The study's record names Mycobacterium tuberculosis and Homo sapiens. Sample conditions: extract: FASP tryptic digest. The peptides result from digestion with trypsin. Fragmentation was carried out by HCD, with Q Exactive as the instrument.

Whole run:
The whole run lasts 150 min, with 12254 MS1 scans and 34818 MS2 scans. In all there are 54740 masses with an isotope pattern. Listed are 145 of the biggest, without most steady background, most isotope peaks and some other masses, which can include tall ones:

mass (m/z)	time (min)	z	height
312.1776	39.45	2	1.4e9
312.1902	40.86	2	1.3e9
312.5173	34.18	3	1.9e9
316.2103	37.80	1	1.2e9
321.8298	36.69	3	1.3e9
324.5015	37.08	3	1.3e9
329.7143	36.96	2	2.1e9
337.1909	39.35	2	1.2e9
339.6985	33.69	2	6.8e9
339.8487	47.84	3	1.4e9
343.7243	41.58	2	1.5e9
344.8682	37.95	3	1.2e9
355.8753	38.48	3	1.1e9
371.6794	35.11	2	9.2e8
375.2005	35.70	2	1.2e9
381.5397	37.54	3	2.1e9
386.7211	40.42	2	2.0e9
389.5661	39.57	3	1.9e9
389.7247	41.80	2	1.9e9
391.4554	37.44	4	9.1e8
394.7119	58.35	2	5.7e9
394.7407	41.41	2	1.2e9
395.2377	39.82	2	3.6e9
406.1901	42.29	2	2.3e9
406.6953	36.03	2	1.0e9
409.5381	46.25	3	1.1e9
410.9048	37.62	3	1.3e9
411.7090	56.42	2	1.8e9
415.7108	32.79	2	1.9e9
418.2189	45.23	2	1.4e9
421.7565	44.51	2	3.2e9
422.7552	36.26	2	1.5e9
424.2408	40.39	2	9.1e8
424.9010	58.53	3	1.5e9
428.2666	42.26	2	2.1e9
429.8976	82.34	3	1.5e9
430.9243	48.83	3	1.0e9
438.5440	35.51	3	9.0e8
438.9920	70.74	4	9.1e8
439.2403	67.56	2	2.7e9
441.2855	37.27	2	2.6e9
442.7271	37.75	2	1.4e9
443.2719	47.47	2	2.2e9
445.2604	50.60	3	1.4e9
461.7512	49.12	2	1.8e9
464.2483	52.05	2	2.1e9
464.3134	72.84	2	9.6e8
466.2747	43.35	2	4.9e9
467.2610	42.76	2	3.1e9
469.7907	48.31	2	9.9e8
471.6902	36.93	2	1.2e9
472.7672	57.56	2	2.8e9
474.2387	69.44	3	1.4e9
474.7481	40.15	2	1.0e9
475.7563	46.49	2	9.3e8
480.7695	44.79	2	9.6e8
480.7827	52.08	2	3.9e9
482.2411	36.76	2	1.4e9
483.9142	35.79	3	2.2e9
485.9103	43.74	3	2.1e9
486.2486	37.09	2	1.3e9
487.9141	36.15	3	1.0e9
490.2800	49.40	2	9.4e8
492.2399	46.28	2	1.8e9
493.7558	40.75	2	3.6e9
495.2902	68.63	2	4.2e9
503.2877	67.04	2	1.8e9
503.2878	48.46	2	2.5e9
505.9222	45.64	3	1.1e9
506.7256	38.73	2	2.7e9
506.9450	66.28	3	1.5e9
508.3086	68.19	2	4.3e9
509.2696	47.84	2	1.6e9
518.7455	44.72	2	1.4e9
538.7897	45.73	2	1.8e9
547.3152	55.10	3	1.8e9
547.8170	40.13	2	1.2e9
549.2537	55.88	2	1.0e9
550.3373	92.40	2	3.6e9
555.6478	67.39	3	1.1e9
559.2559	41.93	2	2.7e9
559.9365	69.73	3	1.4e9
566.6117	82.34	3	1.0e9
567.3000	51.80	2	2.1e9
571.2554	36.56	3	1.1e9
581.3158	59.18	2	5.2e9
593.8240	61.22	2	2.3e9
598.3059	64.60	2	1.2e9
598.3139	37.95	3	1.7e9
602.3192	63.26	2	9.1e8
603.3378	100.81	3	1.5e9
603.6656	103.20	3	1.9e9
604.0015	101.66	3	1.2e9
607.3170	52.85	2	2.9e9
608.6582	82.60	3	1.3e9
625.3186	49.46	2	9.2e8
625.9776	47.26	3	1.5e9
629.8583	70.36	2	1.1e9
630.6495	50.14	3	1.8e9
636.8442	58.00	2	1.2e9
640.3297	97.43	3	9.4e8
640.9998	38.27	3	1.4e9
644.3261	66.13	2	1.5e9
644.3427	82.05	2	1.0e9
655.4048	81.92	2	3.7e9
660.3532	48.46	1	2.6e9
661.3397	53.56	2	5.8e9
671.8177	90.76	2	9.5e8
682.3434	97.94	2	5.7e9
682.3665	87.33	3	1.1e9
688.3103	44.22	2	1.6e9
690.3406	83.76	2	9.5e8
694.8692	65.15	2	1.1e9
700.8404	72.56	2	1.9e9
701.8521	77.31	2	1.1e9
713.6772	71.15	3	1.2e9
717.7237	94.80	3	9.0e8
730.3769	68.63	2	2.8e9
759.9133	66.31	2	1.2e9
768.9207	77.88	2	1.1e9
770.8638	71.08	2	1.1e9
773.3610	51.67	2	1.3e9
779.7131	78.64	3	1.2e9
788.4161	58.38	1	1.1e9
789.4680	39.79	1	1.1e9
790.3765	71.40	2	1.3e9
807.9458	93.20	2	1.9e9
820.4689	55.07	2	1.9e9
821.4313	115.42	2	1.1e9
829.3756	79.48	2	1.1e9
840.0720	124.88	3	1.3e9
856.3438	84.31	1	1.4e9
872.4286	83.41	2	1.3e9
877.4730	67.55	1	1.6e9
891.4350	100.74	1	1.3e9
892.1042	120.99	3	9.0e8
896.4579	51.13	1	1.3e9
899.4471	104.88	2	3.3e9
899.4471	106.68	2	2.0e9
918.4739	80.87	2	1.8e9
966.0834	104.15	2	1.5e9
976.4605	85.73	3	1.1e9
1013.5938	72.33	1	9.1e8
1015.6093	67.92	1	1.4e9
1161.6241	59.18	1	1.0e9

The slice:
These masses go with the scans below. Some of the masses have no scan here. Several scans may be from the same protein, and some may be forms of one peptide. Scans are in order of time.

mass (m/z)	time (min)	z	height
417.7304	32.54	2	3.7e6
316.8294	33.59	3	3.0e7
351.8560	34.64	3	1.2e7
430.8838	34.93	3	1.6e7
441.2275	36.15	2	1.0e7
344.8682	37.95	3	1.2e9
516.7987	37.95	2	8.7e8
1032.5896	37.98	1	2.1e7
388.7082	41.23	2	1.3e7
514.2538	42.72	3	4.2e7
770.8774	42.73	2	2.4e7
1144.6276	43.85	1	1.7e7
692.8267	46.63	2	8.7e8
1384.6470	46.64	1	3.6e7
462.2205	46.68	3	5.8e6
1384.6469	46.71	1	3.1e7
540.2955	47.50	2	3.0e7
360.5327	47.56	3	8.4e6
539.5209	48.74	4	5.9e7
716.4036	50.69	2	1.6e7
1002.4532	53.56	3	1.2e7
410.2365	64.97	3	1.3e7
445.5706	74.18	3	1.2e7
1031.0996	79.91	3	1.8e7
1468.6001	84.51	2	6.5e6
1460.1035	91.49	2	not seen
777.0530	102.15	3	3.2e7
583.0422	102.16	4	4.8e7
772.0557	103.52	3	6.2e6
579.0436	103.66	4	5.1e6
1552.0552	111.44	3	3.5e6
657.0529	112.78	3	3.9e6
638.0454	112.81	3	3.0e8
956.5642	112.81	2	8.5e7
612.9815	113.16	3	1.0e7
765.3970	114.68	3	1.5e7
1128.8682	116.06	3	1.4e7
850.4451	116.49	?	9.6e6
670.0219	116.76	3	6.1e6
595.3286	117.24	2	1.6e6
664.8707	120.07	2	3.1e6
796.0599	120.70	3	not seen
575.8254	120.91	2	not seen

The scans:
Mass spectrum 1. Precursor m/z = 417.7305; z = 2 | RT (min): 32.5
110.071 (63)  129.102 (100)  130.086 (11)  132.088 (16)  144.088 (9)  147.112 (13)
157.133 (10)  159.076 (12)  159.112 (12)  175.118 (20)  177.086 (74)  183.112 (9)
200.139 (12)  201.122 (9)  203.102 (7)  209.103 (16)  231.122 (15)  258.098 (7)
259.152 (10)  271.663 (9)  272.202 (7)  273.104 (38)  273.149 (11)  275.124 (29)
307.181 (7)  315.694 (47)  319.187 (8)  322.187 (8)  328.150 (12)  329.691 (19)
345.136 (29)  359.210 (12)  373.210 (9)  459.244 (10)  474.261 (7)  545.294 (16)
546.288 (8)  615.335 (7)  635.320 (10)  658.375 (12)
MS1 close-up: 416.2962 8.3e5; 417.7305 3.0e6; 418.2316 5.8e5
Candidate: AKHHAISA
Confidence: high
Protein: Calnexin (CANX, P27824) (or a close relative)
Interpreted peaks: y2 at 177.086 | immonium H at 110.071 | b6^2+ at 329.691 | b5 at 545.294 | b6 at 658.375 | y2-18 at 159.076 | b2 at 200.139 | b5^2+ at 273.149 | y6 at 635.320 | int(HHAI) at 459.244 | b7^2+ at 373.210 | b2-17 at 183.112 | int(HAI) at 322.187 | b3-18 at 319.187 | b4 at 474.261

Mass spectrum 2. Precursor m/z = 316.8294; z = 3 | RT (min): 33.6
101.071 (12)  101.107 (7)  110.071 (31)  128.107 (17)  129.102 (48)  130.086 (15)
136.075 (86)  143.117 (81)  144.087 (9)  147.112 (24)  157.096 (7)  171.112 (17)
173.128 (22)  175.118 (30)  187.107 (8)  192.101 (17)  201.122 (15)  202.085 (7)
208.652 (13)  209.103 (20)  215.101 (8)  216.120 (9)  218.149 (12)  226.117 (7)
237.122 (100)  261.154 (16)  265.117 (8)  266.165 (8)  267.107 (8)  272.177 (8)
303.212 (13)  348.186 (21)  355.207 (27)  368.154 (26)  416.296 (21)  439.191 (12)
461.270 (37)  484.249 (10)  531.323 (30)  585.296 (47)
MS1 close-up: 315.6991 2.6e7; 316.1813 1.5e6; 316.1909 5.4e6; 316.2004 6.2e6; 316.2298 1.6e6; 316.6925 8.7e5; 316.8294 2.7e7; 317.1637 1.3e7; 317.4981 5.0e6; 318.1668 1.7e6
Candidate: VTYTEHAK
Confidence: very high
Protein: Histone H4 (H4C1, P62805)
Interpreted peaks: immonium Y at 136.075 | y1-18 at 129.102 | y5 at 585.296 | immonium H at 110.071 | y3 at 355.207 | int(TEH) at 368.154 | y1 at 147.112 | a2 at 173.128 | b2 at 201.122 | y1-17 at 130.086 | y2 at 218.149 | int(TEHA) at 439.191 | y4 at 484.249 | immonium K at 101.107

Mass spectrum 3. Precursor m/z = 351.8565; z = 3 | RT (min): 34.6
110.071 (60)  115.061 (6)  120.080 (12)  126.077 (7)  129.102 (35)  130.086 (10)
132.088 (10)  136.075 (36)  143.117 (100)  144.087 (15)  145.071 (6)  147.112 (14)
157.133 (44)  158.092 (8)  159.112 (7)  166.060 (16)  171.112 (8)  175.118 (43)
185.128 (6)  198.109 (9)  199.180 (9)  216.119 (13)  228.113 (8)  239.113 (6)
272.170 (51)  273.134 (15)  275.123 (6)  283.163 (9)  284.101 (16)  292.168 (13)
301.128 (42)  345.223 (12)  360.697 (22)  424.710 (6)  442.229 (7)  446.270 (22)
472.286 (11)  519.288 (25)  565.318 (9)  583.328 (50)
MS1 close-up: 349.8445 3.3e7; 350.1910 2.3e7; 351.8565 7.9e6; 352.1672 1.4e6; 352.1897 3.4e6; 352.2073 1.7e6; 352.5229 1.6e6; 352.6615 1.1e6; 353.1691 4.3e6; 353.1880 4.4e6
Candidate: GIYHHTGLR
Confidence: very high
Protein: Dipeptidyl peptidase 1 (CTSC, P53634)
Interpreted peaks: a2 at 143.117 | immonium H at 110.071 | y5 at 583.328 | y1 at 175.118 | int(YH) at 301.128 | immonium Y at 136.075 | y4 at 446.270 | y6^2+ at 360.697 | int(YH-28) at 273.134 | y5^2+ at 292.168 | y3 at 345.223 | y5-18^2+ at 283.163 | y5-18 at 565.318 | b2 at 171.112 | y1-17 at 158.092 | y7^2+ at 442.229 | int(HH) at 275.123 | int(HT) at 239.113

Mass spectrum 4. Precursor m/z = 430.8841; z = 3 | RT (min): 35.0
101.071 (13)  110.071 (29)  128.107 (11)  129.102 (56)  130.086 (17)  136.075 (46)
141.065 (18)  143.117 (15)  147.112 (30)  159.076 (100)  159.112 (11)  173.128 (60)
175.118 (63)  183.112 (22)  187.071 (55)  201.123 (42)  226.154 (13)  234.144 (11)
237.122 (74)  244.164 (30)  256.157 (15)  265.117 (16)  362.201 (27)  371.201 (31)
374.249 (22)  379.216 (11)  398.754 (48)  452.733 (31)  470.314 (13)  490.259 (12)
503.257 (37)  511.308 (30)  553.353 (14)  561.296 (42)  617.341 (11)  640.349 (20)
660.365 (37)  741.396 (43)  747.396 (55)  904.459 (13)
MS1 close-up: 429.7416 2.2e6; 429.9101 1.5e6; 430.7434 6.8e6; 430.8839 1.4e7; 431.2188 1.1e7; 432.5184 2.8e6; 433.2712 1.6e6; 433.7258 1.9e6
Candidate: DAVTYTEHAKR
Confidence: very high
Protein: Histone H4 (H4C1, P62805)
Interpreted peaks: a2 at 159.076 | int(TY-28) at 237.122 | y1 at 175.118 | b2 at 187.071 | immonium Y at 136.075 | y6 at 741.396 | y8^2+ at 503.257 | y6^2+ at 371.201 | y7^2+ at 452.733 | y4 at 511.308 | immonium H at 110.071 | y6-18^2+ at 362.201 | y3 at 374.249 | y5 at 640.349 | int(TY) at 265.117 | y4^2+ at 256.157 | y7 at 904.459
Probably mixed in: ISVAQGASK (2+), giving y1 at 147.112 | b2 at 201.123 | y2 at 234.144 | y5 at 490.259 | y6 at 561.296 | y7 at 660.365 | y8 at 747.396

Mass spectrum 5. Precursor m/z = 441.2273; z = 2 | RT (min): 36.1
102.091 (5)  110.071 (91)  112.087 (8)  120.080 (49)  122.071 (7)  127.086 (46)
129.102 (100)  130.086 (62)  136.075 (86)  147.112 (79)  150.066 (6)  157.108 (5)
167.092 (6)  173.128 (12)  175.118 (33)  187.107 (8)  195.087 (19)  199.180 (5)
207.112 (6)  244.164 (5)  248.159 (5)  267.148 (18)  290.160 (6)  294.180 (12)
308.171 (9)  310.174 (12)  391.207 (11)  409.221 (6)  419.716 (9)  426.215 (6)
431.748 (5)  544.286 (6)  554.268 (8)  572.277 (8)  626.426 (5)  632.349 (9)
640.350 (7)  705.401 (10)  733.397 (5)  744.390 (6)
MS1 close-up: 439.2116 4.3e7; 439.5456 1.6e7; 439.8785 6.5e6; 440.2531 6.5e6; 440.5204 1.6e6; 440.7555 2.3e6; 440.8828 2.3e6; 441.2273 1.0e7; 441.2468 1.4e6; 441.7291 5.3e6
Candidate: HGITYYK
Confidence: very high
Protein: Ceruloplasmin (CP, P00450)
Interpreted peaks: y1-18 at 129.102 | immonium H at 110.071 | immonium Y at 136.075 | y1 at 147.112 | y1-17 at 130.086 | b2 at 195.087 | y2 at 310.174 | b4-18 at 391.207 | b3 at 308.171 | b5 at 572.277 | b5-18 at 554.268 | b3-18 at 290.160 | a2 at 167.092 | b4 at 409.221 | y6 at 744.390 | a5 at 544.286

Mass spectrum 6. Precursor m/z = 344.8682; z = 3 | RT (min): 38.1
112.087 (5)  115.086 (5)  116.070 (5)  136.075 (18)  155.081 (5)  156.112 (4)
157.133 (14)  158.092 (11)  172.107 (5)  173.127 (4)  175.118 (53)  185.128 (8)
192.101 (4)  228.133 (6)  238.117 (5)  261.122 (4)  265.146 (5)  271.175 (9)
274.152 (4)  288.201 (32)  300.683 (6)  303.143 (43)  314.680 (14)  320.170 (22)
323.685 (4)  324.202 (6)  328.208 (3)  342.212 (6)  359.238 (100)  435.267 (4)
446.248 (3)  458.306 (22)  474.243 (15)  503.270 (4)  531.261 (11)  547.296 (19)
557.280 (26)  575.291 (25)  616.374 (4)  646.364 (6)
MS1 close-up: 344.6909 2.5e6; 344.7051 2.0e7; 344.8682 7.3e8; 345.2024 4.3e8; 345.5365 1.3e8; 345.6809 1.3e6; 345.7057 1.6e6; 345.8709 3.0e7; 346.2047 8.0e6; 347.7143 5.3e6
Candidate: YRPGTVALR
Confidence: very high
Protein: Histone H3.3 (H3-3A, P84243) (or a close relative)
Interpreted peaks: y3 at 359.238 | y1 at 175.118 | b2-17 at 303.143 | y2 at 288.201 | b5-18 at 557.280 | b5 at 575.291 | y4 at 458.306 | b2 at 320.170 | a5 at 547.296 | immonium Y at 136.075 | b4 at 474.243 | int(AL-28) at 157.133 | y1-17 at 158.092 | y2-17 at 271.175 | int(AL) at 185.128 | y3-17 at 342.212 | int(PG) at 155.081 | immonium R-17 at 112.087 | y6 at 616.374 | y8^2+ at 435.267 | a4 at 446.248

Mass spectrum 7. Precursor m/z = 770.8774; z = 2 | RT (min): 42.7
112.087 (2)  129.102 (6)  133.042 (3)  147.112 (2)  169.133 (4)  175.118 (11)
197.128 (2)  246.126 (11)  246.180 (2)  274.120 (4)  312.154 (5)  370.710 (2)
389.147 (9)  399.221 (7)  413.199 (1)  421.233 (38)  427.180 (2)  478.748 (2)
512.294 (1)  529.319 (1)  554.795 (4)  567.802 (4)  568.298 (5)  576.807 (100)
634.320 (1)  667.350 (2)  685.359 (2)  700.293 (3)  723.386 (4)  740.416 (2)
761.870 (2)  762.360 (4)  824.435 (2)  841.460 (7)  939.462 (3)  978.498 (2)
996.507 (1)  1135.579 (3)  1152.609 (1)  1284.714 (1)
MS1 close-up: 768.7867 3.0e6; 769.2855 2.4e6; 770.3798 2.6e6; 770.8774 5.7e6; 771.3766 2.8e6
Candidate: C[+57.0215]LDPVDTPNPTRR
Confidence: very high
Protein: Antileukoproteinase (SLPI, P03973)
Interpreted peaks: y10^2+ at 576.807 | y7^2+ at 421.233 | a2 at 246.126 | y1 at 175.118 | b3 at 389.147 | y7 at 841.460 | y10-17^2+ at 568.298 | int(DPV) at 312.154 | b2 at 274.120 | prec-17^2+ at 762.360 | y6-17 at 723.386 | y10-18^2+ at 567.802 | int(PV-28) at 169.133 | y10-17 at 1135.579 | b6 at 700.293 | y8-17 at 939.462 | a1 at 133.042 | y7-17 at 824.435 | int(DPVD) at 427.180 | int(PV) at 197.128 | prec-18^2+ at 761.870 | y6 at 740.416 | y6^2+ at 370.710 | immonium R-17 at 112.087 | y8^2+ at 478.748 | y4-17 at 512.294 | int(PVDT) at 413.199 | y4 at 529.319 | y11^2+ at 634.320 | y10 at 1152.609

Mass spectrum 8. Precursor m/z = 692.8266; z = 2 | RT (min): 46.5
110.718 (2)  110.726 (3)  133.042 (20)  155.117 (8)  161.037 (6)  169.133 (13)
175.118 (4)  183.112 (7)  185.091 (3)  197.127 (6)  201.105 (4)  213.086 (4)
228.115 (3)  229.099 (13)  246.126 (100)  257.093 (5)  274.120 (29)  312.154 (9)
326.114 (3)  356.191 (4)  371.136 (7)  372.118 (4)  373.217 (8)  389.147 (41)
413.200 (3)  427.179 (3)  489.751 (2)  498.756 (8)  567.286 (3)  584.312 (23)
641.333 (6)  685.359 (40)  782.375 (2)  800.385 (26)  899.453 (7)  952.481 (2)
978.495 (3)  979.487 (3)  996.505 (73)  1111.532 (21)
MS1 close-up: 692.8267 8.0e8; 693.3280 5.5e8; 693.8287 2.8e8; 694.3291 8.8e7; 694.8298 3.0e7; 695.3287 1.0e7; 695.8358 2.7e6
Against scan 7, the neutral mass is about 156.10 Da lighter. Recurring here: that scan's b2, b3 and y1. Shifted by that mass, divided by the ion's charge: scan 7's y4 to 373.217 (y3 here), y6 to 584.312 (y5 here), y7 to 685.359 (y6 here), y10 to 996.505 (y9 here), y10^2+ to 498.756 (y9^2+ here).
Candidate: C[+57.0215]LDPVDTPNPTR
Confidence: very high
Protein: Antileukoproteinase (SLPI, P03973)
Interpreted peaks: a2 at 246.126 | y9 at 996.505 | b3 at 389.147 | y6 at 685.359 | b2 at 274.120 | y7 at 800.385 | y5 at 584.312 | y10 at 1111.532 | a1 at 133.042 | int(PV-28) at 169.133 | int(DPV) at 312.154 | y3 at 373.217 | y9^2+ at 498.756 | y8 at 899.453 | b3-18 at 371.136 | int(PV) at 197.127 | y1 at 175.118 | y3-17 at 356.191 | int(DP) at 213.086 | y9-17 at 979.487 | int(PVDT) at 413.200 | y9-18 at 978.495 | int(DPVD) at 427.179 | y5-17 at 567.286 | int(DP-28) at 185.091 | y7-18 at 782.375 | y9-18^2+ at 489.751

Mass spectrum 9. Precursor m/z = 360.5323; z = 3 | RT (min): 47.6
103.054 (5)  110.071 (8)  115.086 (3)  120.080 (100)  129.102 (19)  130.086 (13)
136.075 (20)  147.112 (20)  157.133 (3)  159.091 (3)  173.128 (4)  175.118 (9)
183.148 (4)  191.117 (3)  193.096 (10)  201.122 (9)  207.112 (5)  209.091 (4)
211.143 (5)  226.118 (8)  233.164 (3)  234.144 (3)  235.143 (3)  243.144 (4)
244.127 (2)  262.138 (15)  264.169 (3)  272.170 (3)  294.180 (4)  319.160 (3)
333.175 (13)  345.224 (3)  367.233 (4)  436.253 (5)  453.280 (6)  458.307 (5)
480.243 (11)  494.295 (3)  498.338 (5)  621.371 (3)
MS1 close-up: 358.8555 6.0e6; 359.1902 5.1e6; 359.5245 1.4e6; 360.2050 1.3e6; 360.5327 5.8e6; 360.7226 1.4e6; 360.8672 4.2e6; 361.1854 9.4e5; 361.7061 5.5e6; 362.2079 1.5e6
Candidate: NKPLFFADK
Confidence: very high
Protein: Annexin A6 (ANXA6, P08133)
Interpreted peaks: immonium F at 120.080 | y1 at 147.112 | y1-18 at 129.102 | y2 at 262.138 | y3 at 333.175 | y1-17 at 130.086 | y4 at 480.243 | b2-17 at 226.118 | b4 at 453.280 | b4-17 at 436.253 | int(PL) at 211.143 | int(PL-28) at 183.148 | b2 at 243.144 | y2-18 at 244.127

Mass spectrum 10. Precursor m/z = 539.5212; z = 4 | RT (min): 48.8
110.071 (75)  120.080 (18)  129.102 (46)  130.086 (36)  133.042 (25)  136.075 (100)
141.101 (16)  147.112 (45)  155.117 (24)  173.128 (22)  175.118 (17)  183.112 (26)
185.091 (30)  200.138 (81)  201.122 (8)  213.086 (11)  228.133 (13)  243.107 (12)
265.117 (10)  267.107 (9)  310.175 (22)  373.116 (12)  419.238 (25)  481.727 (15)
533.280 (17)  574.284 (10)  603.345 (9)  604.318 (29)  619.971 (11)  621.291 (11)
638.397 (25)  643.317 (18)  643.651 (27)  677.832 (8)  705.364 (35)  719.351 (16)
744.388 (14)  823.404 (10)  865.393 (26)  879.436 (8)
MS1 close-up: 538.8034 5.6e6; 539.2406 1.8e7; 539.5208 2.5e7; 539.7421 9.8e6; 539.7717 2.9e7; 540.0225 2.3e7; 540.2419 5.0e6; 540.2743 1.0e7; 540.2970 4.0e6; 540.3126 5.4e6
Relative to scan 5, this peptide measures about 1273.62 Da heavier. Shared peaks include scan 5's y1, y2 and y6.
Candidate: NLASRPYTFHSHGITYYK
Confidence: high
Protein: Ceruloplasmin (CP, P00450)
Interpreted peaks: immonium Y at 136.075 | a2 at 200.138 | immonium H at 110.071 | y1-18 at 129.102 | y1 at 147.112 | y1-17 at 130.086 | y16^3+ 13C at 643.651 | y2 at 310.175 | y16^3+ at 643.317 | immonium F at 120.080 | y6 at 744.388 | b2 at 228.133 | int(YT) at 265.117 | y4 at 574.284
Probably mixed in: DPC[+57.0215]TANPFR (2+), giving y1 at 175.118 | b2 at 213.086 | b3 at 373.116 | y3 at 419.238 | y4 at 533.280 | y5 at 604.318 | y6 at 705.364 | y7 at 865.393

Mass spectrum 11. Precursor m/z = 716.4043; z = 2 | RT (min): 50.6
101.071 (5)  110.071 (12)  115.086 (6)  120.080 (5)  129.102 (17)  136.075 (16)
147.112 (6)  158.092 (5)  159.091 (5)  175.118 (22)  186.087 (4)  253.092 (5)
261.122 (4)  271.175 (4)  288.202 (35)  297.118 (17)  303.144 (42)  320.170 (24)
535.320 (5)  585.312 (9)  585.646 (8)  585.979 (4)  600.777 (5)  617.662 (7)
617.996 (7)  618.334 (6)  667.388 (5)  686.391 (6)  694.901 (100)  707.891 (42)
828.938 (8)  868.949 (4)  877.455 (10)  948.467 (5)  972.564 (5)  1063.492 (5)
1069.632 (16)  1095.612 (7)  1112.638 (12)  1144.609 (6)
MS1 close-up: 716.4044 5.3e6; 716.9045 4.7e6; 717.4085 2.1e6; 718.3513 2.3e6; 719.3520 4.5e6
Candidate: YRPGTVALR[+0.9840]EIR
Confidence: low
Protein: Histone H3.3 (H3-3A, P84243) (or a close relative), if the peptide is right
Interpreted peaks: b2-17 at 303.144 | prec-17^2+ at 707.891 | y2 at 288.202 | b2 at 320.170 | y1 at 175.118 | immonium Y at 136.075 | y10 at 1112.638 | y10-17 at 1095.612 | b10 at 1144.609 | y1-17 at 158.092 | y2-17 at 271.175

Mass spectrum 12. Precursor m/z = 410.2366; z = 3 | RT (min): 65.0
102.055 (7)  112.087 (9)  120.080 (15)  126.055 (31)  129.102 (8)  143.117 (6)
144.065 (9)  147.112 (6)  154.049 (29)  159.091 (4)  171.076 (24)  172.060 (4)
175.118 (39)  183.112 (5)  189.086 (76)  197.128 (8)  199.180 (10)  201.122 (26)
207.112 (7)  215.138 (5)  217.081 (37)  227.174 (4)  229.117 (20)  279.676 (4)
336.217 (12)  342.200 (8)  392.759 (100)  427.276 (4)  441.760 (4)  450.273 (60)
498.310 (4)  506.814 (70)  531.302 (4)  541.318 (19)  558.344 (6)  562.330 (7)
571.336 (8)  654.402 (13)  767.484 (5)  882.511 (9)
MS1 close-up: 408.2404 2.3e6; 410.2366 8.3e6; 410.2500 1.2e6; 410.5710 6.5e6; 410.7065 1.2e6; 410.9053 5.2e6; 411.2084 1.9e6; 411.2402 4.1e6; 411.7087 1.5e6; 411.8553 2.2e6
Candidate: SEIDLLNIRR
Confidence: very high
Protein: Annexin A6 (ANXA6, P08133)
Interpreted peaks: y6^2+ at 392.759 | a2 at 189.086 | y8^2+ at 506.814 | y7^2+ at 450.273 | y1 at 175.118 | b2 at 217.081 | int(ID-28) at 201.122 | int(ID) at 229.117 | y4-17 at 541.318 | y5-17 at 654.402 | y5^2+ at 336.217 | int(LL-28) at 199.180 | y7-17 at 882.511 | immonium R-17 at 112.087 | y9^2+ at 571.336 | int(IDL) at 342.200 | immonium E at 102.055 | y9-18^2+ at 562.330 | y4 at 558.344 | y6-17 at 767.484 | int(LL) at 227.174 | y4^2+ at 279.676 | y7-17^2+ at 441.760 | y3-17 at 427.276

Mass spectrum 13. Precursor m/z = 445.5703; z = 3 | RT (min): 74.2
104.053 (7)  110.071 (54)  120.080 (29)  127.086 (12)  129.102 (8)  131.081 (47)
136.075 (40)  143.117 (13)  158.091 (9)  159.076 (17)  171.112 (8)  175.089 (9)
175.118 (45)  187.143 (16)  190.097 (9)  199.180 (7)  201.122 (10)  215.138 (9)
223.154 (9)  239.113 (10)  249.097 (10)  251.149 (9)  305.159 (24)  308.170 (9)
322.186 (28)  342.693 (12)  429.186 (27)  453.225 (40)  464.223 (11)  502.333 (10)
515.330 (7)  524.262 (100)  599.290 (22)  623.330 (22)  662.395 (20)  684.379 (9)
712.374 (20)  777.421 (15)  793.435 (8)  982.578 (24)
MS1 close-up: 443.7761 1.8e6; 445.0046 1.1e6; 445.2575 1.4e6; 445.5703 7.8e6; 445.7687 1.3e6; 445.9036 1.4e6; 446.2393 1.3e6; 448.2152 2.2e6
Candidate: YQHIGLVAMFR
Confidence: very high
Protein: Integrin alpha-M (ITGAM, P11215)
Interpreted peaks: y4 at 524.262 | immonium H at 110.071 | y1 at 175.118 | immonium Y at 136.075 | y3 at 453.225 | immonium F at 120.080 | y2 at 322.186 | b3 at 429.186 | y2-17 at 305.159 | y5 at 623.330 | b5 at 599.290 | b6 at 712.374 | int(IG-28) at 143.117 | y1-17 at 158.091 | int(HI) at 251.149 | a6 at 684.379 | int(HI-28) at 223.154 | int(HIG) at 308.170 | int(IG) at 171.112 | y7 at 793.435 | immonium M at 104.053

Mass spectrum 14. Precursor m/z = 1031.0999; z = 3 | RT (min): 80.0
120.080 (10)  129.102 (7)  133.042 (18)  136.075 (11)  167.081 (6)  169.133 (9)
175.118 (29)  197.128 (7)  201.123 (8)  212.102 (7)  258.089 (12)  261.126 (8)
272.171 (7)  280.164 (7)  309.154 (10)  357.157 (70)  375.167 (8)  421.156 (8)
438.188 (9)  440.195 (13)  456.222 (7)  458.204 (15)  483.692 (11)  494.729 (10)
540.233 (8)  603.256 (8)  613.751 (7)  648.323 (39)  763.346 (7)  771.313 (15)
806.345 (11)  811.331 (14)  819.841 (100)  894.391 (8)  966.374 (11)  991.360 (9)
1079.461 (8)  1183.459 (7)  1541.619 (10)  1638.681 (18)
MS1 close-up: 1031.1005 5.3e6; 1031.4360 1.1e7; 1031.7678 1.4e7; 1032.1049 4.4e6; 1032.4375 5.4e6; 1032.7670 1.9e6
Candidate: C[+57.0215]PVTYGQC[+57.0215]LM[+15.9949]LNPPNFC[+57.0215]EMDGQC[+57.0215]KR
Confidence: very high
Protein: Antileukoproteinase (SLPI, P03973)
Interpreted peaks: y13^2+ at 819.841 | b3 at 357.157 | y5 at 648.323 | y1 at 175.118 | a1 at 133.042 | y13 at 1638.681 | b4 at 458.204 | y12^2+ at 771.313 | y13-17^2+ at 811.331 | b4-18 at 440.195 | b2 at 258.089 | b7 at 806.345 | immonium Y at 136.075 | b8 at 966.374 | int(NPP) at 309.154 | y12 at 1541.619 | immonium F at 120.080 | int(PV-28) at 169.133 | b9 at 1079.461 | y7 at 894.391 | int(LM[+15.9949]) at 261.126 | int(C[+57.0215]LM[+15.9949]) at 421.156 | int(M[+15.9949]LN) at 375.167 | b5-18 at 603.256 | int(VT) at 201.123 | int(NP) at 212.102 | int(PV) at 197.128 | int(PPNF) at 456.222 | y9 at 1183.459 | y6 at 763.346

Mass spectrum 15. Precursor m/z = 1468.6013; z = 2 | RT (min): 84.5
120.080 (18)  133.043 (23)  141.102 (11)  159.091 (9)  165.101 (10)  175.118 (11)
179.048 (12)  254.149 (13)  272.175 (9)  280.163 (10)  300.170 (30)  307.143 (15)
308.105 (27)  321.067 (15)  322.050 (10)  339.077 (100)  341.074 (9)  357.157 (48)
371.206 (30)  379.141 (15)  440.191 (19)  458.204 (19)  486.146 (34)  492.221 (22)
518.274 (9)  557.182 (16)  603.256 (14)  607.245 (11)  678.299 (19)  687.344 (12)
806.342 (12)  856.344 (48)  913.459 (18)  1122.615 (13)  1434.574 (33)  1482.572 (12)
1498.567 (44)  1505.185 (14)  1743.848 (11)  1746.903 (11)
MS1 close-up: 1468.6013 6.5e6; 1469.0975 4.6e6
Candidate: C[+57.0215]PVTYGQC[+57.0215]LMLNPPNFC[+57.0215]EM[+15.9949]DGQC[+57.0215]K via the M+1 peak
Confidence: low
Competing matches: C[+57.0215]PVTYGQC[+57.0215]LM[+15.9949]LNPPNFC[+57.0215]EMDGQC[+57.0215]K via the M+1 peak (very low)
Protein: Antileukoproteinase (SLPI, P03973)
Interpreted peaks, taking the likeliest candidate: b3 at 357.157 | y12 at 1498.567 | y12-64 at 1434.574 | a1 at 133.043 | y4 at 492.221 | b4-18 at 440.191 | b4 at 458.204 | immonium F at 120.080 | y2 at 307.143 | b5-18 at 603.256 | b7 at 806.342 | y5 at 607.245

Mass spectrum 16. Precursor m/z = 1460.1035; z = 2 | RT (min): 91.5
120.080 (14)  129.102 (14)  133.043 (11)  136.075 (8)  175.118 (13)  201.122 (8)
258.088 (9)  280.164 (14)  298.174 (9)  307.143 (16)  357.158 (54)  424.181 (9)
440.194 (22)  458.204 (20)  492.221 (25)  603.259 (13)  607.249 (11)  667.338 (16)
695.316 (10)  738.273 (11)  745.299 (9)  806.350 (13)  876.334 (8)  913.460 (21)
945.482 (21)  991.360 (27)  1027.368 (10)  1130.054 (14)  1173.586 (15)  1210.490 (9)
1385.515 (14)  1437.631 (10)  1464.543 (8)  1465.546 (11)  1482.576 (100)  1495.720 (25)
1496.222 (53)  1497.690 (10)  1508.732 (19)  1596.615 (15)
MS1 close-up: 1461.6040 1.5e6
Against scan 14, the neutral mass is about 172.09 Da lighter. The peaks in common include that scan's b2, b3, b4 and b7.
Candidate: C[+57.0215]PVTYGQC[+57.0215]LMLNPPNFC[+57.0215]EMDGQC[+57.0215]K
Confidence: very high
Protein: Antileukoproteinase (SLPI, P03973)
Interpreted peaks: y12 at 1482.576 | b3 at 357.158 | y4 at 492.221 | b4-18 at 440.194 | b4 at 458.204 | y2 at 307.143 | y13 at 1596.615 | y11 at 1385.515 | int(PVT-18) at 280.164 | y1-18 at 129.102 | immonium F at 120.080 | b5-18 at 603.259 | b7 at 806.350 | y5 at 607.249 | y12-17 at 1465.546 | a1 at 133.043 | y8 at 1027.368 | b12 at 1437.631 | b10 at 1210.490 | b2 at 258.088 | int(PVT) at 298.174 | int(PPNFC[+57.0215]E) at 745.299 | immonium Y at 136.075 | int(VT) at 201.122 | y12-18 at 1464.543

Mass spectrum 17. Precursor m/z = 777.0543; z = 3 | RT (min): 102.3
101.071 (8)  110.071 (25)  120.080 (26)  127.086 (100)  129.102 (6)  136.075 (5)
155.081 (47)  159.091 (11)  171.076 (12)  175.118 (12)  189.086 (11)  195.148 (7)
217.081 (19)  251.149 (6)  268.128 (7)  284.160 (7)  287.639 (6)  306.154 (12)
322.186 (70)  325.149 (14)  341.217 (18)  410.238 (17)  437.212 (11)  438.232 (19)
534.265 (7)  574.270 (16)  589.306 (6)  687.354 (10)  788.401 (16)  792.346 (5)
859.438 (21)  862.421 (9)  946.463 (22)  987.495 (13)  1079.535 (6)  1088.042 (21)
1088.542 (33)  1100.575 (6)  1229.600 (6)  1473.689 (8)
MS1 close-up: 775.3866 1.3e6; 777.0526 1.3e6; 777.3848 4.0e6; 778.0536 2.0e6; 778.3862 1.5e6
Candidate: GPP[+15.9949]GLPAHLDEELQATLHDFR
Confidence: high
Protein: Pulmonary surfactant-associated protein A1 (SFTPA1, Q8IWL2) (or a close relative)
Interpreted peaks: a2 at 127.086 | y2 at 322.186 | b2 at 155.081 | y19^2+ 13C at 1088.542 | immonium F at 120.080 | immonium H at 110.071 | y16^2+ at 946.463 | y7 at 859.438 | y19^2+ at 1088.042 | b5 at 438.232 | a5 at 410.238 | y6 at 788.401 | y4 at 574.270 | b4 at 325.149 | y8 at 987.495 | y1 at 175.118 | int(PAH) at 306.154 | int(P[+15.9949]G) at 171.076 | y3 at 437.212 | y5 at 687.354 | y14^2+ at 862.421 | y12 at 1473.689 | immonium Q at 101.071 | b3 at 268.128 | int(PAHLD) at 534.265 | int(P[+15.9949]GL) at 284.160 | int(P[+15.9949]GLPAH) at 589.306 | y9 at 1100.575 | y19-17^2+ at 1079.535 | y4^2+ at 287.639 | int(HL) at 251.149

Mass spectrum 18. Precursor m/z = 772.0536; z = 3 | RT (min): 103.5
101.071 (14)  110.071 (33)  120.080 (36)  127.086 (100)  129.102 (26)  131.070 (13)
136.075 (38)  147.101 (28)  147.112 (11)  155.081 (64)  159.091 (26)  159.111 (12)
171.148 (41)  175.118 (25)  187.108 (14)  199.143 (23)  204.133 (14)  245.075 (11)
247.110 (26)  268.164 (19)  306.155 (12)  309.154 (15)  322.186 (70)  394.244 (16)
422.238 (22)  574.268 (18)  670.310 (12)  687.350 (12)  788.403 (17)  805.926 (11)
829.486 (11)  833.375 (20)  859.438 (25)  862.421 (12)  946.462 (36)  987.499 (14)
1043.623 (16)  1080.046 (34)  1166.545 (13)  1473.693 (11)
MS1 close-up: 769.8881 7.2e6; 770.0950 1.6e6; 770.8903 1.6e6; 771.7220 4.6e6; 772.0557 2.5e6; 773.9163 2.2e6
Candidate: GPPGLPAHLDEELQATLHDFR via the M+1 peak
Confidence: very high
Protein: Pulmonary surfactant-associated protein A1 (SFTPA1, Q8IWL2) (or a close relative)
Interpreted peaks: a2 at 127.086 | y2 at 322.186 | b2 at 155.081 | immonium F at 120.080 | y16^2+ at 946.462 | y19^2+ at 1080.046 | immonium H at 110.071 | y1 at 175.118 | y7 at 859.438 | b5 at 422.238 | int(PGL) at 268.164 | y4 at 574.268 | y6 at 788.403 | a5 at 394.244 | b4 at 309.154 | y8 at 987.499 | immonium Q at 101.071 | int(PAH) at 306.155 | y5 at 687.350 | y14^2+ at 862.421 | y12 at 1473.693 | int(DE) at 245.075

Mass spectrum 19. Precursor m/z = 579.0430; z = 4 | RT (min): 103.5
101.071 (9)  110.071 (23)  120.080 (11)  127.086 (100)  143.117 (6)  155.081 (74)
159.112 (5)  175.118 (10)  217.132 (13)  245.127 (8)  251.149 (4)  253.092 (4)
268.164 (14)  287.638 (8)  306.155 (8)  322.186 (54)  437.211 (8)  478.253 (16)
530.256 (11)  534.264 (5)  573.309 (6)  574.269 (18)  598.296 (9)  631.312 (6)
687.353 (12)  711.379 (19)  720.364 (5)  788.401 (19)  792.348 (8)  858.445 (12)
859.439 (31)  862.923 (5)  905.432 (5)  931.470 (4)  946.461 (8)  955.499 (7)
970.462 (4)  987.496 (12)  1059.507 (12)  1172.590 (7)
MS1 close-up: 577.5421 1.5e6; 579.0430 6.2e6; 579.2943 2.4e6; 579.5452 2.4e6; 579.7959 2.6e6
Compared with scan 17, this peptide measures about 16.00 Da lighter. Shared peaks include that scan's y3, y4, y4^2+, y5, y6, y7, y8 and y16^2+.
Candidate: GPPGLPAHLDEELQATLHDFR
Confidence: very high
Protein: Pulmonary surfactant-associated protein A1 (SFTPA1, Q8IWL2) (or a close relative)
Interpreted peaks: a2 at 127.086 | b2 at 155.081 | y2 at 322.186 | y7 at 859.439 | immonium H at 110.071 | y6 at 788.401 | y4 at 574.269 | b10^2+ at 478.253 | int(PGL) at 268.164 | y5 at 687.353 | y8 at 987.496 | immonium F at 120.080 | y1 at 175.118 | immonium Q at 101.071 | y3 at 437.211 | y4^2+ at 287.638 | y16^2+ at 946.461 | int(PAH) at 306.155 | b10 at 955.499 | y16^3+ at 631.312 | int(PGLPAH) at 573.309 | int(PAHLD) at 534.264 | y19^3+ at 720.364 | y8-17 at 970.462 | int(HL) at 251.149 | int(HD) at 253.092

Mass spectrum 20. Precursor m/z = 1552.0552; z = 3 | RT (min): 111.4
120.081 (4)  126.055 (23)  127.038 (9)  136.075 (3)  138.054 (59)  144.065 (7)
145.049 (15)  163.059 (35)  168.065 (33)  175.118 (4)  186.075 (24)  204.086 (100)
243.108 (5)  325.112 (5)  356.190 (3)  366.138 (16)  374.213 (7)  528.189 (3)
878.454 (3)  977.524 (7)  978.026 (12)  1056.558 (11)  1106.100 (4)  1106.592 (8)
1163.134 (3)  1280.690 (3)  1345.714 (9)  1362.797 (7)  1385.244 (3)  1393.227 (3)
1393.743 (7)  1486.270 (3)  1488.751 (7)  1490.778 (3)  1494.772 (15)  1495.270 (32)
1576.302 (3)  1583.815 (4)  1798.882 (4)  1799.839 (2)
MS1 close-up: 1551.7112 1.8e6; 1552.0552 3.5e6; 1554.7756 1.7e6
Candidate: unidentified

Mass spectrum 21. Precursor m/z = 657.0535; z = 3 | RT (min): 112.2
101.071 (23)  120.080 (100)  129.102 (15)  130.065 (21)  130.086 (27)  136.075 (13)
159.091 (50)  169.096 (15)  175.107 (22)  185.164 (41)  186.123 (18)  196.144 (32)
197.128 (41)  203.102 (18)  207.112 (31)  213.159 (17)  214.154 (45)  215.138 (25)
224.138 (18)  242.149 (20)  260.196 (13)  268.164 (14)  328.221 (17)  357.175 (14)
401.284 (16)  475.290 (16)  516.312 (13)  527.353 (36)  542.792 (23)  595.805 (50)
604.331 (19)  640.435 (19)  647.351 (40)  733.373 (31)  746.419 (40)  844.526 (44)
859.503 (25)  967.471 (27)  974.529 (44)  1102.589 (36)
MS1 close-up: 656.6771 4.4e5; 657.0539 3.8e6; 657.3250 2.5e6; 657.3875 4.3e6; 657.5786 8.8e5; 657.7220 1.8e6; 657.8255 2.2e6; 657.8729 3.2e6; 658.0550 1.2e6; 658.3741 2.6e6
Candidate: TTIEK[+57.0215]PVWLGFLGPIIK
Confidence: very low
Competing matches: TTIE[+57.0215]KPVWLGFLGPIIK (very low)
Protein: Ceruloplasmin (CP, P00450), if the peptide is right
Interpreted peaks, taking the likeliest candidate: immonium F at 120.080 | immonium W at 159.091 | y8 at 844.526 | y5 at 527.353 | y1-17 at 130.086 | a2 at 175.107 | y6 at 640.435 | b2 at 203.102 | y1-18 at 129.102 | int(LGP) at 268.164 | y2 at 260.196

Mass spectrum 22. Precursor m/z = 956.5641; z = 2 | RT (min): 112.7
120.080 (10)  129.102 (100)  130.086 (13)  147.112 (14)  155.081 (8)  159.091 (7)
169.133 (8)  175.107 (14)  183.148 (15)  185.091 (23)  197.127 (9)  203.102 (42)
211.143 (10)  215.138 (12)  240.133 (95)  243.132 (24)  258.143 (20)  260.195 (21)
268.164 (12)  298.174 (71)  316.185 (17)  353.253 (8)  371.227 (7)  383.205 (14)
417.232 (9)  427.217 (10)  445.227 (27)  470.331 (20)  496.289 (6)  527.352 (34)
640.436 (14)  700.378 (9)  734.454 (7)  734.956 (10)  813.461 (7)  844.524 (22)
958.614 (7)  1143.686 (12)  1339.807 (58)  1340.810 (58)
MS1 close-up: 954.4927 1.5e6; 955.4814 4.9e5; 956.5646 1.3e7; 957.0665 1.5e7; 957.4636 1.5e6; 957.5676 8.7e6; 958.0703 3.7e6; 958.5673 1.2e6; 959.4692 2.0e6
Candidate: TTIEKPVWLGFLGPIIK
Confidence: very high
Protein: Ceruloplasmin (CP, P00450)
Interpreted peaks: y1-18 at 129.102 | int(EK-18) at 240.133 | b3-18 at 298.174 | y12 13C at 1340.810 | y12 at 1339.807 | b2 at 203.102 | y5 at 527.352 | b4 at 445.227 | int(IE) at 243.132 | b2-18 at 185.091 | y8 at 844.524 | y2 at 260.195 | y4 at 470.331 | int(EK) at 258.143 | b3 at 316.185 | int(PI-28) at 183.148 | y1 at 147.112 | int(PVW) at 383.205 | y6 at 640.436 | a2 at 175.107 | y1-17 at 130.086 | int(TI) at 215.138 | int(LGP) at 268.164 | y10 at 1143.686 | immonium F at 120.080 | int(PI) at 211.143 | y13^2+ 13C at 734.956 | b4-18 at 427.217 | int(PVWLGF) at 700.378 | a4 at 417.232 | int(PV) at 197.127 | int(GP) at 155.081 | int(PV-28) at 169.133 | y13^2+ at 734.454 | immonium W at 159.091 | int(IEK) at 371.227 | int(PVWL) at 496.289

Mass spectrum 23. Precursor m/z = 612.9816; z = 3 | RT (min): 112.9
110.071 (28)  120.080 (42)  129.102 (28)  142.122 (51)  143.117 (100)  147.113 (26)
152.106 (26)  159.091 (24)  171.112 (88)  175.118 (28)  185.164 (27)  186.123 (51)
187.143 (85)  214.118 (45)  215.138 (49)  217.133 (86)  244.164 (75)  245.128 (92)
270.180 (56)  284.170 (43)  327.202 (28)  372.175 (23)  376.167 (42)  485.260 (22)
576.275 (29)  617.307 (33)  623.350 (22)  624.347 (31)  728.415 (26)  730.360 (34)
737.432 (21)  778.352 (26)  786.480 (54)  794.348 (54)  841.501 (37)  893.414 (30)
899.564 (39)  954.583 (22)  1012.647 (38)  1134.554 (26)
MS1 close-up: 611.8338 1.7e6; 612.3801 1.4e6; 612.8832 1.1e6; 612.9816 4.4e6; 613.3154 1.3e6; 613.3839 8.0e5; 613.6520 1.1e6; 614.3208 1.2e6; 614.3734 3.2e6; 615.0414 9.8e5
Candidate: LTPFMLGALVAM[+15.9949]YEHK
Confidence: high
Protein: Glucose-6-phosphate isomerase (GPI, P06744)
Interpreted peaks: a2 at 187.143 | y6 at 794.348 | b2 at 215.138 | y2 at 284.170 | immonium F at 120.080 | int(PFM) at 376.167 | int(PFMLGA) at 617.307 | y7 at 893.414 | y4 at 576.275 | y1-18 at 129.102 | immonium H at 110.071 | y10 at 1134.554 | y1 at 147.113
Probably mixed in: NVLISVLQAIR (2+), giving y1 at 175.118 | b2 at 214.118 | b3 at 327.202 | y7 at 786.480 | y8 at 899.564 | y9 at 1012.647

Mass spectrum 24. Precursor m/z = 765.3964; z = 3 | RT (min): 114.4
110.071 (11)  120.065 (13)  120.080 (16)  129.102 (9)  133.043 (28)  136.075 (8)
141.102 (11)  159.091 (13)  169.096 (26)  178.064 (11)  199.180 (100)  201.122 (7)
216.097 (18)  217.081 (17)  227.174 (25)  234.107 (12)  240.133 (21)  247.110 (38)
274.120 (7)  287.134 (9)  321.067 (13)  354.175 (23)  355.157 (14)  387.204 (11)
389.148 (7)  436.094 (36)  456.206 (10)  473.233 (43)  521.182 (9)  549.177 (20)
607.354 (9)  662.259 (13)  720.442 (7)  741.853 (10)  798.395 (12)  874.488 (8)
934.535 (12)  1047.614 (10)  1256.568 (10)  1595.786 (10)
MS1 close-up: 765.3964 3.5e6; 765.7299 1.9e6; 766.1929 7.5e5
Candidate: LIC[+57.0215]C[+57.0215]DILDVLDKHLIPAANT
Confidence: high
Protein: 14-3-3 protein epsilon (YWHAE, P62258)
Interpreted peaks: a2 at 199.180 | y5 at 473.233 | int(C[+57.0215]C[+57.0215]D) at 436.094 | immonium C(cam) at 133.043 | int(PA) at 169.096 | b2 at 227.174 | int(PAAN) at 354.175 | int(PAA) at 240.133 | int(IC[+57.0215]C[+57.0215]D) at 549.177 | y2-18 at 216.097 | y2-17 at 217.081 | b5 at 662.259 | y1 at 120.065 | int(C[+57.0215]C[+57.0215]) at 321.067 | b13^2+ at 798.395 | y2 at 234.107 | immonium H at 110.071 | int(PA-28) at 141.102 | b3 at 387.204 | b13 at 1595.786 | y5-17 at 456.206 | y3-18 at 287.134 | int(C[+57.0215]DI) at 389.148 | int(IC[+57.0215]) at 274.120

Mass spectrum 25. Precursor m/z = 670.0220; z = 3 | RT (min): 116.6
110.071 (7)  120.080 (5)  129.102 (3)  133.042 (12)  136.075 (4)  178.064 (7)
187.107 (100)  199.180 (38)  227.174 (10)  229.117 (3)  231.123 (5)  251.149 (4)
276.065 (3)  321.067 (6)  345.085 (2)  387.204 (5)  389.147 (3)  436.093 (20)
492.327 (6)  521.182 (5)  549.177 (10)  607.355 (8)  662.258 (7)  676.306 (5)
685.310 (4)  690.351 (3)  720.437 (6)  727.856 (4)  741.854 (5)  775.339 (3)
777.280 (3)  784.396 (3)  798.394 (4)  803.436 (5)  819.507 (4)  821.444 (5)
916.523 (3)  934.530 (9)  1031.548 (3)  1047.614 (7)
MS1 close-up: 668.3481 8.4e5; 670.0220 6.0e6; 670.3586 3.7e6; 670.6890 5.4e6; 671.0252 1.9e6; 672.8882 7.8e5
Relative to scan 24, this peptide measures about 286.12 Da lighter. Shared peaks include scan 24's b2, b3, b5 and b13^2+. Shifted by that mass: scan 24's y5 to 187.107 (y2 here).
Candidate: LIC[+57.0215]C[+57.0215]DILDVLDKHLIPA
Confidence: moderate
Protein: 14-3-3 protein epsilon (YWHAE, P62258), if the peptide is right
Interpreted peaks: y2 at 187.107 | a2 at 199.180 | int(C[+57.0215]C[+57.0215]D) at 436.093 | immonium C(cam) at 133.042 | int(IC[+57.0215]C[+57.0215]D) at 549.177 | b2 at 227.174 | immonium H at 110.071 | b5 at 662.258 | int(C[+57.0215]C[+57.0215]) at 321.067 | int(KHLI) at 492.327 | b3 at 387.204 | b13^2+ at 798.394 | int(HL) at 251.149 | int(C[+57.0215]DI) at 389.147 | b6 at 775.339 | int(C[+57.0215]D) at 276.065 | int(DI) at 229.117

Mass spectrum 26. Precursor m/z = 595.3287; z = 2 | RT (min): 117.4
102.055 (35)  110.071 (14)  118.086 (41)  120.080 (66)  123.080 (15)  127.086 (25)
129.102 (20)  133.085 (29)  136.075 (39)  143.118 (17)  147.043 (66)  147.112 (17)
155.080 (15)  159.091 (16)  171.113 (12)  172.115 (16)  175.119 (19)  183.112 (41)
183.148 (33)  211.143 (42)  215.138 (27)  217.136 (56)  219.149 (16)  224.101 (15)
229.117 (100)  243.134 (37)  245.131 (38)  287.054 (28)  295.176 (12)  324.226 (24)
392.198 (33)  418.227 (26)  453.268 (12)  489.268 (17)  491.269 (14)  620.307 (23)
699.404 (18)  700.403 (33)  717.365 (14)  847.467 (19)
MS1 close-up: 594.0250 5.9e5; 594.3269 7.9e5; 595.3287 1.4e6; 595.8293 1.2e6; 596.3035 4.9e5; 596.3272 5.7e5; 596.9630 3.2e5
Candidate: MLFVEPILEV
Confidence: very high
Protein: Plasma protease C1 inhibitor (SERPING1, P05155)
Interpreted peaks: y2-18 at 229.117 | immonium F at 120.080 | a2 at 217.136 | y1 at 118.086 | b2 at 245.131 | immonium E at 102.055 | b3 at 392.198 | int(PIL) at 324.226 | b5 at 620.307 | y6 at 699.404 | int(LFVE) at 489.268 | b4 at 491.269 | b6 at 717.365 | int(EPIL) at 453.268

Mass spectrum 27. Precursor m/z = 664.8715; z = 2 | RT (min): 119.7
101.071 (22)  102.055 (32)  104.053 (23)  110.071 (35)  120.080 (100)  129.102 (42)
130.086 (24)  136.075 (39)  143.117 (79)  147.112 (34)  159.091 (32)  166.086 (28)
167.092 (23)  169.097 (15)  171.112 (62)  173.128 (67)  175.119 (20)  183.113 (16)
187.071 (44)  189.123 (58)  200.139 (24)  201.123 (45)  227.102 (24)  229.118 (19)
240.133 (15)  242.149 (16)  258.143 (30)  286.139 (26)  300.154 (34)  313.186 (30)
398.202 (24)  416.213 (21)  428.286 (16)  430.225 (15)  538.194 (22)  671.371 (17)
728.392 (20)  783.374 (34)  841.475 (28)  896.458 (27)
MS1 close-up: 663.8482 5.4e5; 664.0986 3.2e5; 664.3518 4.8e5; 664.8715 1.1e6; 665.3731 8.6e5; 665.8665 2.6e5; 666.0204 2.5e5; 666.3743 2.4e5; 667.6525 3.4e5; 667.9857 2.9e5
Candidate: AVSSAIAQLLGEVA
Confidence: high
Protein: Talin-1 (TLN1, Q9Y490)
Interpreted peaks: a2 at 143.117 | b2 at 171.112 | y2 at 189.123 | y3-18 at 300.154 | immonium E at 102.055 | b3 at 258.143 | int(IAQ) at 313.186 | b9 at 841.475 | int(GEV) at 286.139 | b5-18 at 398.202 | immonium Q at 101.071 | b5 at 416.213 | b8 at 728.392 | b3-18 at 240.133

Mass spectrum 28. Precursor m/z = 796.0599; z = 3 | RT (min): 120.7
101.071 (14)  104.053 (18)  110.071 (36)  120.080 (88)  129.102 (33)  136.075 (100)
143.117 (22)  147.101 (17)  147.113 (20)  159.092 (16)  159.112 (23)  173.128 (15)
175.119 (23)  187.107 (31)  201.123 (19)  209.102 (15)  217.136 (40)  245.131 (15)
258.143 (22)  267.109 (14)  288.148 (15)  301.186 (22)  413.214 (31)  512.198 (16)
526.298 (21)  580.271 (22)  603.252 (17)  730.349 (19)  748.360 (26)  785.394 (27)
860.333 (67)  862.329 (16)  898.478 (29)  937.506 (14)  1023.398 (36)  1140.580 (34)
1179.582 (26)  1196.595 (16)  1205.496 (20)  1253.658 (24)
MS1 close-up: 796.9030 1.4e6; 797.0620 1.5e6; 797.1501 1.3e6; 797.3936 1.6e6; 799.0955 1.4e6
Candidate: unidentified

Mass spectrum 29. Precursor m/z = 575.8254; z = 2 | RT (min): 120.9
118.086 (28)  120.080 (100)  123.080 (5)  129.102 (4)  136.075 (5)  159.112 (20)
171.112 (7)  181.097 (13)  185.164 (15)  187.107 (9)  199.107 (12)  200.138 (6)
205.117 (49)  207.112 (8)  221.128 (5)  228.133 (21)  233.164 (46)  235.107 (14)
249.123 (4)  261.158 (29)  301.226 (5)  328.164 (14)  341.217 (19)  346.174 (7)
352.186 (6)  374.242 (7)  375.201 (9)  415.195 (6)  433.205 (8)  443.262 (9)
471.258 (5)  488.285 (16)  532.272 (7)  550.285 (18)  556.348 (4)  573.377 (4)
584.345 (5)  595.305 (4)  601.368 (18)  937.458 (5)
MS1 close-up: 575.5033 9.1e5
Candidate: FILNLPTFSV
Confidence: very high
Protein: Proteasome subunit beta type-2 (PSMB2, P49721)
Interpreted peaks: immonium F at 120.080 | y2 at 205.117 | a2 at 233.164 | b2 at 261.158 | y1 at 118.086 | int(LN) at 228.133 | int(ILN) at 341.217 | b5 at 601.368 | y5 at 550.285 | b4 at 488.285 | int(FS) at 235.107 | int(PTF-18) at 328.164 | int(PT-18) at 181.097 | int(PT) at 199.107 | y2-18 at 187.107 | int(FS-28) at 207.112 | int(PTFS) at 433.205 | b3 at 374.242 | y5-18 at 532.272 | int(PT-28) at 171.112 | int(PTF) at 346.174 | int(LN-28) at 200.138 | y3 at 352.186 | b4-17 at 471.258 | b5-17 at 584.345 | int(TF-28) at 221.128 | int(TF) at 249.123 | a5 at 573.377

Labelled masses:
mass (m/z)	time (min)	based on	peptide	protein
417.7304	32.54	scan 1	AKHHAISA	CANX (or a close relative)
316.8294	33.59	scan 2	VTYTEHAK	H4C1
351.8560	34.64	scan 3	GIYHHTGLR	CTSC
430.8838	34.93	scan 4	DAVTYTEHAKR	H4C1
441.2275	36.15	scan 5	HGITYYK	CP
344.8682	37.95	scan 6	YRPGTVALR	H3-3A (or a close relative)
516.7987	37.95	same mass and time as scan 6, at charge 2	YRPGTVALR	H3-3A (or a close relative)
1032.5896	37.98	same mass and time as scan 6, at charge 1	YRPGTVALR	H3-3A (or a close relative)
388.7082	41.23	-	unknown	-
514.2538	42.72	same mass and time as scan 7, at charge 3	C[+57.0215]LDPVDTPNPTRR	SLPI
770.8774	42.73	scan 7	C[+57.0215]LDPVDTPNPTRR	SLPI
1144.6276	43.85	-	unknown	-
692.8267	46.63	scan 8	C[+57.0215]LDPVDTPNPTR	SLPI
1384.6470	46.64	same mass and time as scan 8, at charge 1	C[+57.0215]LDPVDTPNPTR	SLPI
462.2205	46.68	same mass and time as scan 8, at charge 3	C[+57.0215]LDPVDTPNPTR	SLPI
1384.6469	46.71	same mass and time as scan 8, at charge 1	C[+57.0215]LDPVDTPNPTR	SLPI
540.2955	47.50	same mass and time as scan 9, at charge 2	NKPLFFADK	ANXA6
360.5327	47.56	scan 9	NKPLFFADK	ANXA6
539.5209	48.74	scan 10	NLASRPYTFHSHGITYYK	CP
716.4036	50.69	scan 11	YRPGTVALR[+0.9840]EIR (only a guess)	H3-3A (or a close relative), if the peptide is right
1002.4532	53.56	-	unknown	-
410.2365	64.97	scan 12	SEIDLLNIRR	ANXA6
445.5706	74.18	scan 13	YQHIGLVAMFR	ITGAM
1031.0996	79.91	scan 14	C[+57.0215]PVTYGQC[+57.0215]LM[+15.9949]LNPPNFC[+57.0215]EMDGQC[+57.0215]KR	SLPI
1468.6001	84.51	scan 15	C[+57.0215]PVTYGQC[+57.0215]LMLNPPNFC[+57.0215]EM[+15.9949]DGQC[+57.0215]K via the M+1 peak (site uncertain)	SLPI
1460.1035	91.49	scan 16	C[+57.0215]PVTYGQC[+57.0215]LMLNPPNFC[+57.0215]EMDGQC[+57.0215]K	SLPI
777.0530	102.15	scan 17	GPP[+15.9949]GLPAHLDEELQATLHDFR	SFTPA1 (or a close relative)
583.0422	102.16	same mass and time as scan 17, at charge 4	GPP[+15.9949]GLPAHLDEELQATLHDFR	SFTPA1 (or a close relative)
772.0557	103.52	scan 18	GPPGLPAHLDEELQATLHDFR via the M+1 peak	SFTPA1 (or a close relative)
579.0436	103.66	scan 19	GPPGLPAHLDEELQATLHDFR	SFTPA1 (or a close relative)
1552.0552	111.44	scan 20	unknown	-
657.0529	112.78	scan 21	TTIEK[+57.0215]PVWLGFLGPIIK (only a guess)	CP, if the peptide is right
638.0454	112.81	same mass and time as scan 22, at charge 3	TTIEKPVWLGFLGPIIK	CP
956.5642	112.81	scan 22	TTIEKPVWLGFLGPIIK	CP
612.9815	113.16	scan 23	LTPFMLGALVAM[+15.9949]YEHK	GPI
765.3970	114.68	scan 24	LIC[+57.0215]C[+57.0215]DILDVLDKHLIPAANT	YWHAE
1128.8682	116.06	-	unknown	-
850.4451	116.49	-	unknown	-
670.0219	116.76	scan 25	LIC[+57.0215]C[+57.0215]DILDVLDKHLIPA (uncertain)	YWHAE, if the peptide is right
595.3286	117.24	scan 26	MLFVEPILEV	SERPING1
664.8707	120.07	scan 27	AVSSAIAQLLGEVA	TLN1
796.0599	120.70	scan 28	unknown	-
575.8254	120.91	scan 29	FILNLPTFSV	PSMB2

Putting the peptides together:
- Scans 2 and 4: 2 peptides of Histone H4 (H4C1, P62805). These scans cover residues 69-79 of its 103 residues.
- Scans 5, 10 and 22: 3 peptides of Ceruloplasmin (CP, P00450). These scans cover residues 82-98 and 111-128 of its 1065 residues. Scan 21 may belong here too.
- Scans 7, 8, 14, 15 and 16: 4 peptides of Antileukoproteinase (SLPI, P03973). These scans cover residues 72-84 and 89-113 of its 132 residues.
- Scans 9 and 12: 2 peptides of Annexin A6 (ANXA6, P08133). These scans cover residues 599-607 and 630-639 of its 673 residues.